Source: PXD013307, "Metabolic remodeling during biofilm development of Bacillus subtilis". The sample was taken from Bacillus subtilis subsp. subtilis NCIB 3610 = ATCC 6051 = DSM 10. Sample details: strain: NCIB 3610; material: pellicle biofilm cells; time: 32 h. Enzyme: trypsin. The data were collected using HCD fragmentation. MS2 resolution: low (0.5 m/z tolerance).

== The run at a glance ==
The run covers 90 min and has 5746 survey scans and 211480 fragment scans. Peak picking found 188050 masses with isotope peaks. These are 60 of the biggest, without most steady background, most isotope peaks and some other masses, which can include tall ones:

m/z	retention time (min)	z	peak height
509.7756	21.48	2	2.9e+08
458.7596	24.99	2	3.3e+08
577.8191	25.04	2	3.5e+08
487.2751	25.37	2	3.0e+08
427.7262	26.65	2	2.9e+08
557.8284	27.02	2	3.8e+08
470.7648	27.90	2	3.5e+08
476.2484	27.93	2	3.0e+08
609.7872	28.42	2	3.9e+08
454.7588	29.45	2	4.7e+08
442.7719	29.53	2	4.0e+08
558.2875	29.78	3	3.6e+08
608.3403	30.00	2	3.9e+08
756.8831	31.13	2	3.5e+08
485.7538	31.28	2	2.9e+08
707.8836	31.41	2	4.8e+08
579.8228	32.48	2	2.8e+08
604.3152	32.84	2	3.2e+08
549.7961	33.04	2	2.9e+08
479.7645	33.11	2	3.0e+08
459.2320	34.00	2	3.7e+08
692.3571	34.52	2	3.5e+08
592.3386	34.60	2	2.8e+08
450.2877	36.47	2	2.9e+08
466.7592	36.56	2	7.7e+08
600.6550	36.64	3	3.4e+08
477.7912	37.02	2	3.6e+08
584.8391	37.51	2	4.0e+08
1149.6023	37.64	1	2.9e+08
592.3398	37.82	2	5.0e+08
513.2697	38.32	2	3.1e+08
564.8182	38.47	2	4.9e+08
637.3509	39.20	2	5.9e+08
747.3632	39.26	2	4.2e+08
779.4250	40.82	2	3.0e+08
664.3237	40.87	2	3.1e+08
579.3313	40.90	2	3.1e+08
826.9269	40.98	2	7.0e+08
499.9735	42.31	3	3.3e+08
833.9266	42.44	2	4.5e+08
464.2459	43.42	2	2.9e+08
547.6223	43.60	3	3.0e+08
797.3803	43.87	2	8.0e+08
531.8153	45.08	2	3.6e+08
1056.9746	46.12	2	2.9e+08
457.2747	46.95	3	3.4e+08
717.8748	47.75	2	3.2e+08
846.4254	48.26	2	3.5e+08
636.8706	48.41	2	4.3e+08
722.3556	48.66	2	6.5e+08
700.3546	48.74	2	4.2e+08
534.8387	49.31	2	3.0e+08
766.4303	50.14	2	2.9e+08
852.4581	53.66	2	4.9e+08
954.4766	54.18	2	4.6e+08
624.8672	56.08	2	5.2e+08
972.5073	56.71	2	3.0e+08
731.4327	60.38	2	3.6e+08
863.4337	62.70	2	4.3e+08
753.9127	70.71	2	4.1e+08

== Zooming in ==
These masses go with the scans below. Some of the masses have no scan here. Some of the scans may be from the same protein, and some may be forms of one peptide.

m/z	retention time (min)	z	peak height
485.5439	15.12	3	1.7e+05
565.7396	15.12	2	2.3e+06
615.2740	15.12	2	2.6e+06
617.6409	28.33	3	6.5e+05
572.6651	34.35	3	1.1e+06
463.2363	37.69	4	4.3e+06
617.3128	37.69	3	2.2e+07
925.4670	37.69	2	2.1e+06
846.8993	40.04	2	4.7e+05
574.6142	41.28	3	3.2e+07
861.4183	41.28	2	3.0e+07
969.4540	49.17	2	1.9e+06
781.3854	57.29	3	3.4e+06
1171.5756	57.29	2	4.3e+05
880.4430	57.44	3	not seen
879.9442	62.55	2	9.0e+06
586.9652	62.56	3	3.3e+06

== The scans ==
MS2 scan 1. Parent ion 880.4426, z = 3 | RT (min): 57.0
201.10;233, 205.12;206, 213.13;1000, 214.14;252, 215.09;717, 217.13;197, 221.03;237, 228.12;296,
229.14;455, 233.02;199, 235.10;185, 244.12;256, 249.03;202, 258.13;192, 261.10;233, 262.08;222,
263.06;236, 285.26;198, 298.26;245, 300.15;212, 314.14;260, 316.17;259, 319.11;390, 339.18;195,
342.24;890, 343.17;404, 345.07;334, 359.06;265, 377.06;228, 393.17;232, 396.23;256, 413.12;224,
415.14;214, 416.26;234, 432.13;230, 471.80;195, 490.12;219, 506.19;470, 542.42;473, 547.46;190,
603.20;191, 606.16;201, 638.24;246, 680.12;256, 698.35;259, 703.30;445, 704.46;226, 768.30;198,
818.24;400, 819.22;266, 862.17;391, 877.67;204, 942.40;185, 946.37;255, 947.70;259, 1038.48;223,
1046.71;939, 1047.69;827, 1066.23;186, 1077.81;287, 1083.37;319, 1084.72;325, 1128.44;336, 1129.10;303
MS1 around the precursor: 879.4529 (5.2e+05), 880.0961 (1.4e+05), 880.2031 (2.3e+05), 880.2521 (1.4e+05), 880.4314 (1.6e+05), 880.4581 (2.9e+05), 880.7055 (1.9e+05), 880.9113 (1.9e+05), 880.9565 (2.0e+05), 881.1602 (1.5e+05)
Likeliest peptide: unidentified

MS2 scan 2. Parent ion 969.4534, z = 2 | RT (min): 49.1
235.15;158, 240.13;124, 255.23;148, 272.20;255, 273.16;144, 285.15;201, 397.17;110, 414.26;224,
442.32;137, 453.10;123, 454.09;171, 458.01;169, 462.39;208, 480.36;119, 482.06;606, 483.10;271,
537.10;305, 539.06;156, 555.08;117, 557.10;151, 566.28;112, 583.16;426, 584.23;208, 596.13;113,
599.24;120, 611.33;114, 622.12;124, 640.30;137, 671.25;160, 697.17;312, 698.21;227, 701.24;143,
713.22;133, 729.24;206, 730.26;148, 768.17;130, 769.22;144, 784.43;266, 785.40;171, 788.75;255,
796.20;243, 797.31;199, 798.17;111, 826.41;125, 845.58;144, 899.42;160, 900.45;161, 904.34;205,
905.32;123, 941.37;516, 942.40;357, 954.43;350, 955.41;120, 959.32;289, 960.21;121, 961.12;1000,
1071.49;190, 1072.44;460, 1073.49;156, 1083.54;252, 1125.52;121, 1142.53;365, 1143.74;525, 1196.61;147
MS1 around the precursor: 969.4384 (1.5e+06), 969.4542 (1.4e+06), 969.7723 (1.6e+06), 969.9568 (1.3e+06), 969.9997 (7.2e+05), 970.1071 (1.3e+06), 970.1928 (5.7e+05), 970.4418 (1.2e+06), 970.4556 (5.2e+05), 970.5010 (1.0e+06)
Likeliest peptide: unassigned

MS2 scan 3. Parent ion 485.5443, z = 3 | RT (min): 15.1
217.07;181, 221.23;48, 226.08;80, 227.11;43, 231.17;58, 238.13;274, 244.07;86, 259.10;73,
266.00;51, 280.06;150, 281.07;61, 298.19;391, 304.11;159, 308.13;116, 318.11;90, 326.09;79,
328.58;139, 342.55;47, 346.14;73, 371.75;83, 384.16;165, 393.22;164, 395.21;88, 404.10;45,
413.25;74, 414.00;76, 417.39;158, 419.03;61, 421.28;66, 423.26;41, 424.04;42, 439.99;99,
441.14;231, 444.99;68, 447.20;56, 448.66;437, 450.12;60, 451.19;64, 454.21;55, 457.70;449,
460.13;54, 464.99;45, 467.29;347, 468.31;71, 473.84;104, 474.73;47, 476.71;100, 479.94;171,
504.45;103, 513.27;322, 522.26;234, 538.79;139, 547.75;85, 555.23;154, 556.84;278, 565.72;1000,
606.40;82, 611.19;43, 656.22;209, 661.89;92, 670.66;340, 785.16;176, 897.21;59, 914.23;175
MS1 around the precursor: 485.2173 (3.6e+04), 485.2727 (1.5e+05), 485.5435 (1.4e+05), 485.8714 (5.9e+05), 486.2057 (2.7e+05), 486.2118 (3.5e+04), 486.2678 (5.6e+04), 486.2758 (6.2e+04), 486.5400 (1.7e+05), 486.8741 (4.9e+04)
Likeliest peptide: unidentified

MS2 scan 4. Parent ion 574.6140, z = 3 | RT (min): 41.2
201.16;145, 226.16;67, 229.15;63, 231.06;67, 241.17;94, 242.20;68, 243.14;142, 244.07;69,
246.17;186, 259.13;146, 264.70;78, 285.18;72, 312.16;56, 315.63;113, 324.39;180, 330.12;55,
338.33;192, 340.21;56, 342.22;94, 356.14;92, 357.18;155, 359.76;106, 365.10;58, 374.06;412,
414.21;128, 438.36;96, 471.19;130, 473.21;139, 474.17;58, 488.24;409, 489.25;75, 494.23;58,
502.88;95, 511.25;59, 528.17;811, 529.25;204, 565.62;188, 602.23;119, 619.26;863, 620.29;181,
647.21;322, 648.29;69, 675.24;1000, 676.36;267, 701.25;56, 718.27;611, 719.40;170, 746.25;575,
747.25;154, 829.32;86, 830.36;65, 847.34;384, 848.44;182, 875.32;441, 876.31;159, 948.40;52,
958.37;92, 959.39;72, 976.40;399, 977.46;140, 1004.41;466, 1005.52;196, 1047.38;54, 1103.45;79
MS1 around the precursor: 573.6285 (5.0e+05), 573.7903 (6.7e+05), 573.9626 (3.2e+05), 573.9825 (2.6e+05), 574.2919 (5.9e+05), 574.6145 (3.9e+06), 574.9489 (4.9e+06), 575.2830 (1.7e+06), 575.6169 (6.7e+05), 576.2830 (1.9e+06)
Likeliest peptide: RQENFAEEVMNQVK
Est. probability: 99%
Source protein: Elongation factor Ts (tsf, P80700)
Explained peaks:
y2 +VK: 246.17
y4 +NQ: 488.24
y5 +M: 619.26
y6 +V: 718.27
y6^2: 359.76
y7 +E: 847.34
y8 +E: 976.40
y9 +A: 1047.38
b2 +RQ: 285.18
b3 +E: 414.21
b4 +N: 528.17
b4^2: 264.70
b5 +F: 675.24
b5^2: 338.33
b6 +A: 746.25
b7 +E: 875.32
b7^2: 438.36
b8 +E: 1004.41
b8^2: 502.88
b9 +V: 1103.45
y2-17: 229.15
y3-18: 356.14
y3-17: 357.18
y4-17: 471.19
y5-17: 602.23
y6-17: 701.25
y7-18: 829.32
y8-18: 958.37
a5: 647.21
y3 or b6^2: 374.06
y4 M+1: 489.25
b4 M+1: 529.25
y5 M+1: 620.29
b5 M+1: 676.36
b6 M+1: 747.25
y7 M+1: 848.44
b7 M+1: 876.31
y8 M+1: 977.46
b8 M+1: 1005.52

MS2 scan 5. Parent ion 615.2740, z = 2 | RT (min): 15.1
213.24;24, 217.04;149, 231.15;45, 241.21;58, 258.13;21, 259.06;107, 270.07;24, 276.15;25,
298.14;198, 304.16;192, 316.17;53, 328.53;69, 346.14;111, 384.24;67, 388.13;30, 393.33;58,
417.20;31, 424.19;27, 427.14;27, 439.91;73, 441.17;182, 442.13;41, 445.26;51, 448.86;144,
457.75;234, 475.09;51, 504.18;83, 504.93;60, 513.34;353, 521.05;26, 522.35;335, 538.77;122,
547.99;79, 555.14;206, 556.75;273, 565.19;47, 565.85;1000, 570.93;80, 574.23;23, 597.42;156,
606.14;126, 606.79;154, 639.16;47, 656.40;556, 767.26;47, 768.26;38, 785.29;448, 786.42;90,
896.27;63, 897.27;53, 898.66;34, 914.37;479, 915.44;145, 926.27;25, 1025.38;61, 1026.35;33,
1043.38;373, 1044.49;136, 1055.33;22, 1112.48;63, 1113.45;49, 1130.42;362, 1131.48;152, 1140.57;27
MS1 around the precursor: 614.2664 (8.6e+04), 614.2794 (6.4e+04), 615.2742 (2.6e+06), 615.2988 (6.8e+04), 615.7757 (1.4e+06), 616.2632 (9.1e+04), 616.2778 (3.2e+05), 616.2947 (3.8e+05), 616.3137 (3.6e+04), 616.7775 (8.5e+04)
Likeliest peptide: VSEEETNHER
Est. probability: 99%
Source protein: Elongation factor Ts (tsf, P80700)
Explained peaks:
y2 +ER: 304.16
y3 +H: 441.17
y4 +N: 555.14
y5 +T: 656.40
y6 +E: 785.29
y6^2: 393.33
y7 +E: 914.37
y7^2: 457.75
y8 +E: 1043.38
y8^2: 522.35
y9 +S: 1130.42
y9^2: 565.85
b3 +VSE: 316.17
b4 +E: 445.26
b5 +E: 574.23
b8 +TNH: 926.27
b9 +E: 1055.33
y3-17: 424.19
y5-17: 639.16
y6-18: 767.26
y7-18: 896.27
y7-18^2: 448.86
y8-18: 1025.38
y8-18^2: 513.34
y9-18: 1112.48
y9-18^2: 556.75
b3-18: 298.14
b4-18: 427.14
a4: 417.20
precursor-18^2: 606.14
y3 M+1: 442.13
y6 M+1: 786.42
y7 M+1: 915.44
y8 M+1: 1044.49
y9 M+1: 1131.48

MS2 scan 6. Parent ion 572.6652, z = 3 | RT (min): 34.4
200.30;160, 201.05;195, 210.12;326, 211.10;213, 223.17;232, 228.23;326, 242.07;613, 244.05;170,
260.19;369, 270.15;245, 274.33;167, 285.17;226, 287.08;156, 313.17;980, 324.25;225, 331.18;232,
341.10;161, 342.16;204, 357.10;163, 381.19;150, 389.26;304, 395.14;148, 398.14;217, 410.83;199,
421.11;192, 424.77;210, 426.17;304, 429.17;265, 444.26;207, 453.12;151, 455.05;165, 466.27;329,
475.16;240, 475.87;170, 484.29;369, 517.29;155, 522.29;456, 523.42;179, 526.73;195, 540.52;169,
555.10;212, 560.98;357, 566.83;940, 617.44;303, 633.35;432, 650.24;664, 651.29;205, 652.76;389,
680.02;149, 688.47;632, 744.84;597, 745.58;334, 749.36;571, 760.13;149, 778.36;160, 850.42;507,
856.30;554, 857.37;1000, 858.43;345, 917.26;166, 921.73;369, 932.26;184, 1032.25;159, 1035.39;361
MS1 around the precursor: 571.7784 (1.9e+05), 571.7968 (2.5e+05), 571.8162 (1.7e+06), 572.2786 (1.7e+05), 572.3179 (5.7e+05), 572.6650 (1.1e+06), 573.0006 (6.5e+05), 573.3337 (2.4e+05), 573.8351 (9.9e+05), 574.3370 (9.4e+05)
Likeliest peptide: QVIAAK(+70.04)NATVQTFVR
Est. probability: 75%
Source protein: Elongation factor Ts (tsf, P80700), if the peptide is right
Explained peaks:
y2 +VR: 274.33
y3 +F: 421.11
y4 +T: 522.29
y5 +Q: 650.24
y6 +V: 749.36
y7 +T: 850.42
y7^2: 426.17
y9 +NA: 1035.39
y10^2 +K(+70.04): 617.44
y11^2 +A: 652.76
y12^2 +A: 688.47
y13^2 +I: 744.84
b2 +QV: 228.23
b3 +I: 341.10
b7^2: 398.14
b9^2 +AT: 484.29
b2-18: 210.12
b4-17: 395.14
b8-18^2: 424.77
a3: 313.17
precursor-18^3: 566.83
y4 M+1: 523.42
y5 M+1: 651.29

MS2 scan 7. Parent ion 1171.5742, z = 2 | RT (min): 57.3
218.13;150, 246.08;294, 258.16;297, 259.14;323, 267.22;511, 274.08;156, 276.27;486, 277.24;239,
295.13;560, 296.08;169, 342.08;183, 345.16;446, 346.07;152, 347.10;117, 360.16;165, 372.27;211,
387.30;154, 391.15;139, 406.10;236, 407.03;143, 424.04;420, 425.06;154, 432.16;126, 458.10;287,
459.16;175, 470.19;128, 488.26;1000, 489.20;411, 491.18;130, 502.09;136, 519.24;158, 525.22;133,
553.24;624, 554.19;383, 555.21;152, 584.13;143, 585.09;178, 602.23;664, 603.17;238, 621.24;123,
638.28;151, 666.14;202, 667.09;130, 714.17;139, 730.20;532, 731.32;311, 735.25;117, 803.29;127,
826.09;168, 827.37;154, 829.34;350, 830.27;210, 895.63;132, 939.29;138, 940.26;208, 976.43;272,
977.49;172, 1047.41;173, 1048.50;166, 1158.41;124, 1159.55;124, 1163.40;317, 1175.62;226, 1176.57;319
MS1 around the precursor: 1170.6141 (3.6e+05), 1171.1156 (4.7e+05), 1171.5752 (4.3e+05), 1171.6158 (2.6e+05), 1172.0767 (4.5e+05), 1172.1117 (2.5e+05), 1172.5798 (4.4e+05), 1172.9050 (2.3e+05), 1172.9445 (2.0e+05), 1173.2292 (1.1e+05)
Likeliest peptide: FFEEIC(+57.02)LLDQAFVKNPDEK
Est. probability: 99%
Source protein: Elongation factor Ts (tsf, P80700)
Explained peaks:
y2 +EK: 276.27
y3 +D: 391.15
y4 +P: 488.26
y5 +N: 602.23
y6 +K: 730.20
y7 +V: 829.34
y8 +F: 976.43
y9 +A: 1047.41
y10 +Q: 1175.62
y15^2: 895.63
b2 +FF: 295.13
b3 +E: 424.04
b4 +E: 553.24
b5 +I: 666.14
b6 +C(+57.02): 826.09
b7 +L: 939.29
y2-18: 258.16
y4-18: 470.19
b3-18: 406.10
a2: 267.22
a4: 525.22
a5: 638.28
precursor-17^2: 1163.40
b3 M+1: 425.06
y4 M+1: 489.20
y5 M+1: 603.17
y6 M+1: 731.32
y7 M+1: 830.27
y8 M+1: 977.49

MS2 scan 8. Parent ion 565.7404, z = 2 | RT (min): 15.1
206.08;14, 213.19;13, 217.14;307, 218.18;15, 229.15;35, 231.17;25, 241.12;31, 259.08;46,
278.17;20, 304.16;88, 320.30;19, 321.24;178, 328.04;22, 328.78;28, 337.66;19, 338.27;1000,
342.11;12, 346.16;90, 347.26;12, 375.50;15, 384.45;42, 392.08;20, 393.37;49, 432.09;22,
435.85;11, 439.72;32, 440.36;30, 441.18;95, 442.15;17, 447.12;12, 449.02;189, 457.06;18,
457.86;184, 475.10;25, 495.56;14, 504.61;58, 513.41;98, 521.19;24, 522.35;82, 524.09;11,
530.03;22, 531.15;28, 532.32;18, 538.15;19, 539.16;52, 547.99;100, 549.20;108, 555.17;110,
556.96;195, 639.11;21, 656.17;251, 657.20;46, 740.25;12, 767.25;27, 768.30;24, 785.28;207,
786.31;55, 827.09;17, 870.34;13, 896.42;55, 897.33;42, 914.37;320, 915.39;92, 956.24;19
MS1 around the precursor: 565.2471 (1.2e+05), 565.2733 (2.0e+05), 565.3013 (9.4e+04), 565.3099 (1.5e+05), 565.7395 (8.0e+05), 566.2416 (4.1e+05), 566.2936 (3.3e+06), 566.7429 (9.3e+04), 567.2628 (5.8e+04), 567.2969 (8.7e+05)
Compared with scan 5, this peptide measures about 99.07 Da lighter. The two peak together, so the shorter may have broken off the longer in the ion source. Recurring here: scan 5's y3, y4, y5, y6, y6^2, y7, y7^2 and y8^2. Moved by the same mass: that scan's b3 to 217.14 (b2 here), b4 to 346.16 (b3 here), b5 to 475.10 (b4 here).
Likeliest peptide: SEEETNHER
Est. probability: 99%
Source protein: Elongation factor Ts (tsf, P80700)
Explained peaks:
y2 +ER: 304.16
y3 +H: 441.18
y4 +N: 555.17
y4^2: 278.17
y5 +T: 656.17
y5^2: 328.78
y6 +E: 785.28
y6^2: 393.37
y7 +E: 914.37
y7^2: 457.86
y8^2 +E: 522.35
b2 +SE: 217.14
b3 +E: 346.16
b4 +E: 475.10
y6-18: 767.25
y7-18: 896.42
y8-18^2: 513.41
b3-18: 328.04
precursor-18^2: 556.96
y3 M+1: 442.15
y5 M+1: 657.20
y6 M+1: 786.31
y7 M+1: 915.39

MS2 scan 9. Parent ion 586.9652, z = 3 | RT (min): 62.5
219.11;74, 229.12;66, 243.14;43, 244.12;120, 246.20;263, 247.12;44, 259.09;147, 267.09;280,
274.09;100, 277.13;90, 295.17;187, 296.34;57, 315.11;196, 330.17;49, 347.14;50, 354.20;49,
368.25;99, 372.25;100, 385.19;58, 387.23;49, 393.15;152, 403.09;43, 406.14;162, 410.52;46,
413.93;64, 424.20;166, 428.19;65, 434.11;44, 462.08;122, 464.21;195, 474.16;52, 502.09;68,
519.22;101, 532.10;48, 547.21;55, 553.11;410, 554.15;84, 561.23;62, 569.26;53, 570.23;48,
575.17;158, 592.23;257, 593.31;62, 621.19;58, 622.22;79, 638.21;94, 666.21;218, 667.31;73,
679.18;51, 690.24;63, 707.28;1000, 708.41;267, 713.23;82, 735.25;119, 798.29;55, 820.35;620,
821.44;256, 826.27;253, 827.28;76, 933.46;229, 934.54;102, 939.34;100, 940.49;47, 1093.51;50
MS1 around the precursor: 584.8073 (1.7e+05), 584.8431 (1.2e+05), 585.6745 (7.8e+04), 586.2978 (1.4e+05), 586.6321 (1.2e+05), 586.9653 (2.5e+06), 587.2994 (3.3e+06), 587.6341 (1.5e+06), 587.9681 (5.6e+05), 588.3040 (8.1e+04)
Against scan 7, this peptide measures about 583.26 Da lighter. The peaks in common include that scan's b2, b3, b4, b5, b6 and b7. Shifted by that mass: that scan's y7 to 246.20 (y2 here), y8 to 393.15 (y3 here), y9 to 464.21 (y4 here), y10 to 592.23 (y5 here).
Likeliest peptide: FFEEIC(+57.02)LLDQAFVK
Est. probability: 99%
Source protein: Elongation factor Ts (tsf, P80700)
Explained peaks:
y2 +VK: 246.20
y3 +F: 393.15
y4 +A: 464.21
y5 +Q: 592.23
y6 +D: 707.28
y6^2: 354.20
y7 +L: 820.35
y8 +L: 933.46
y9 +C(+57.02): 1093.51
y9^2: 547.21
b2 +FF: 295.17
b3 +E: 424.20
b4 +E: 553.11
b5 +I: 666.21
b6 +C(+57.02): 826.27
b7 +L: 939.34
y2-17: 229.12
y6-17: 690.24
b3-18: 406.14
a2: 267.09
a5: 638.21
b2-18 or b4^2: 277.13
b9-18^2 or y5-17: 575.17
b4 M+1: 554.15
y5 M+1: 593.31
b5 M+1: 667.31
y6 M+1: 708.41
y7 M+1: 821.44
b6 M+1: 827.28
y8 M+1: 934.54
b7 M+1: 940.49

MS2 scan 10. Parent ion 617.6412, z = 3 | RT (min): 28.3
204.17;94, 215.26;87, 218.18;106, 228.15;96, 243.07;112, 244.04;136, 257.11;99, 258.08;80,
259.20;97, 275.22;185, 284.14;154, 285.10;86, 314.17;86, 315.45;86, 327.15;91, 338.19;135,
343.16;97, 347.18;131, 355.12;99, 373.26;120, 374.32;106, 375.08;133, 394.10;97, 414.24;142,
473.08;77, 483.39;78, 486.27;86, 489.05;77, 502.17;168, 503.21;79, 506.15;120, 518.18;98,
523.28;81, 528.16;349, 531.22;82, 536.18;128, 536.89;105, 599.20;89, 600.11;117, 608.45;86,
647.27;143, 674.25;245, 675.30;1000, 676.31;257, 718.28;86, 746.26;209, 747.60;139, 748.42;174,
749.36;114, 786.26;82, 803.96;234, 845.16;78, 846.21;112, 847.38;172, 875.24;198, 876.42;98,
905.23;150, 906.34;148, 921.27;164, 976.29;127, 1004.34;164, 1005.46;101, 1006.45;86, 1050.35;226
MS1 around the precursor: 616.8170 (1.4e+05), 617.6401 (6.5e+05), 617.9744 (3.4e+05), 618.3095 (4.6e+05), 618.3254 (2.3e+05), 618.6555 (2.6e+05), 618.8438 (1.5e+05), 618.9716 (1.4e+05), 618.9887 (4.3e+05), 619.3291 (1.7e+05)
Relative to scan 4, this peptide measures about 129.08 Da heavier. Shared peaks include that scan's b3, b4, b5^2, b6, b7 and b8. Shifted by that mass: that scan's y5 to 748.42 (y6 here), y6 to 847.38 (y7 here), y7 to 976.29 (y8 here).
Likeliest peptide: RQENFAEEVMN(+0.98)QVKK
Est. probability: 65%
Alternatives: RQENFAEEVMNQ(+0.98)VKK, probability 35%
Localization is not certain.
Source protein: Elongation factor Ts (tsf, P80700)
Explained peaks for the first candidate:
y2 +KK: 275.22
y4 +QV: 502.17
y6 +MN(+0.98): 748.42
y7 +V: 847.38
y8 +E: 976.29
y8^2: 489.05
b3 +RQE: 414.24
b4 +N: 528.16
b5^2 +F: 338.19
b6 +A: 746.26
b7 +E: 875.24
b8 +E: 1004.34
a2 or y2-18: 257.11
b5 or b11^2: 675.30
b7 M+1: 876.42
b8 M+1: 1005.46

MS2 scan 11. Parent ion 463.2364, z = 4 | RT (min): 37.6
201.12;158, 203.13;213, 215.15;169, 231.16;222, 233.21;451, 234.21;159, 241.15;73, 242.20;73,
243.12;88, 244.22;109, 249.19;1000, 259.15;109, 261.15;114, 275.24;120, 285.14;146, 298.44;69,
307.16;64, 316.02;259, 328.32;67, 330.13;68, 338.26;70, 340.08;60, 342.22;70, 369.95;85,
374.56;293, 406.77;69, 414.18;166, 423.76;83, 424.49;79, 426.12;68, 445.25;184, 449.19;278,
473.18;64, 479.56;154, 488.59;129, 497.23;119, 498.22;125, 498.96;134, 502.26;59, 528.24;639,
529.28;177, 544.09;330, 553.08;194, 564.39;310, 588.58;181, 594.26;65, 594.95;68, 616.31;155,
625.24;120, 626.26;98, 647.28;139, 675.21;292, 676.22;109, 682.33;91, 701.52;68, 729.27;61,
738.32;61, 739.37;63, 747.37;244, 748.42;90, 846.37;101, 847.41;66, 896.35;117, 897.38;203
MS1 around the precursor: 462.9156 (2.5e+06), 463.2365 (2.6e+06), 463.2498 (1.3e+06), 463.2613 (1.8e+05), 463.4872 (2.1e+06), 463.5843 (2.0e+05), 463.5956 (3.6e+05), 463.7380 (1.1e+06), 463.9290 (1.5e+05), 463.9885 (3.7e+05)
Relative to scan 4, the neutral mass is about 128.10 Da heavier. Recurring here: scan 4's b2, b3, b4 and b5^2. Shifted by that mass, divided by the ion's charge: that scan's y4 to 616.31 (y5 here), y5 to 747.37 (y6 here), y6 to 846.37 (y7 here), y6^2 to 423.76 (y7^2 here).
Likeliest peptide: RQENFAEEVMNQVKK
Est. probability: 99%
Source protein: Elongation factor Ts (tsf, P80700)
Explained peaks:
y2 +KK: 275.24
y4 +QV: 502.26
y5 +N: 616.31
y6 +M: 747.37
y7 +V: 846.37
y7^2: 423.76
y8^2 +E: 488.59
y9^2 +E: 553.08
y10^2 +A: 588.58
b2 +RQ: 285.14
b3 +E: 414.18
b4 +N: 528.24
b5^2 +F: 338.26
b6-17: 729.27
a5: 647.28
b5 or b11^2: 675.21
b4 M+1: 529.28
y6 M+1: 748.42

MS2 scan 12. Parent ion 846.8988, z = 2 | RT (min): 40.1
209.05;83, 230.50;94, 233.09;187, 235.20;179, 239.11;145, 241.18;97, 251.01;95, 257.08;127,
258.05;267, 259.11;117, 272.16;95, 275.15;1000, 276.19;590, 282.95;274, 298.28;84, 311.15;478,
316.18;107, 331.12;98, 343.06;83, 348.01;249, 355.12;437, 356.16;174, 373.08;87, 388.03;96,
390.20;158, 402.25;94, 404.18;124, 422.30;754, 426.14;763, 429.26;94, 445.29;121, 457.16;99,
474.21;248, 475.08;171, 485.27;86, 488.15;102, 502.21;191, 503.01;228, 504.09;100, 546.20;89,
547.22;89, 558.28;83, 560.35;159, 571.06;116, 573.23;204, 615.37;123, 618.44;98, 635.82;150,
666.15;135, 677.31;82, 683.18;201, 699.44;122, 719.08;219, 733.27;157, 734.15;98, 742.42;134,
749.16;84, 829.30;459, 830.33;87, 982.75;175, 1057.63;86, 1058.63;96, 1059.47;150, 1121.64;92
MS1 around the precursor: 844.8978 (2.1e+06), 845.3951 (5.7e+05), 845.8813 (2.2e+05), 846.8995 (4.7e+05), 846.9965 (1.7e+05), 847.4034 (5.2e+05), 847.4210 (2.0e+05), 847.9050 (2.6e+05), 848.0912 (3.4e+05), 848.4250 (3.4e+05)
Likeliest peptide: (-17.03)-QENFAEEVM(+15.99)NQVKK
Est. probability: 90%
Source protein: Elongation factor Ts (tsf, P80700)
Explained peaks:
y2 +KK: 275.15
b2 +(-17.03)-QE: 241.18
b3 +N: 355.12
b4 +F: 502.21
b5 +A: 573.23
b9-18: 1059.47
a4: 474.21
y4-17 or b4-17: 485.27

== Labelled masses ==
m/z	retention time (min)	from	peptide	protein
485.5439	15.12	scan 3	unknown	-
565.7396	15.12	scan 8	SEEETNHER	tsf
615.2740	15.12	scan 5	VSEEETNHER	tsf
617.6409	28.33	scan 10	RQENFAEEVMN(+0.98)QVKK (site uncertain)	tsf
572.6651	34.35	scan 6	QVIAAK(+70.04)NATVQTFVR (uncertain)	tsf, if the peptide is right
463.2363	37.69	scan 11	RQENFAEEVMNQVKK	tsf
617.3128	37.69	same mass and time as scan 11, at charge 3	RQENFAEEVMNQVKK	tsf
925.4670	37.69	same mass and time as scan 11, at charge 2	RQENFAEEVMNQVKK	tsf
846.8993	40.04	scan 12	(-17.03)-QENFAEEVM(+15.99)NQVKK	tsf
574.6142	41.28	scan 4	RQENFAEEVMNQVK	tsf
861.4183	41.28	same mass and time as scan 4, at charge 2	RQENFAEEVMNQVK	tsf
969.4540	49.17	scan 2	unknown	-
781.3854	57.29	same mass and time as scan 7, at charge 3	FFEEIC(+57.02)LLDQAFVKNPDEK	tsf
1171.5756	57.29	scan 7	FFEEIC(+57.02)LLDQAFVKNPDEK	tsf
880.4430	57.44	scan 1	unknown	-
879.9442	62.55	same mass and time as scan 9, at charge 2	FFEEIC(+57.02)LLDQAFVK	tsf
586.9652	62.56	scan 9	FFEEIC(+57.02)LLDQAFVK	tsf

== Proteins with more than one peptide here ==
- Scans 4, 5, 7, 8, 9, 10, 11 and 12: 7 peptides of Elongation factor Ts (tsf, P80700). These scans cover residues 197-206, 234-252 and 279-293 of its 293 residues. Scan 6 may belong here too.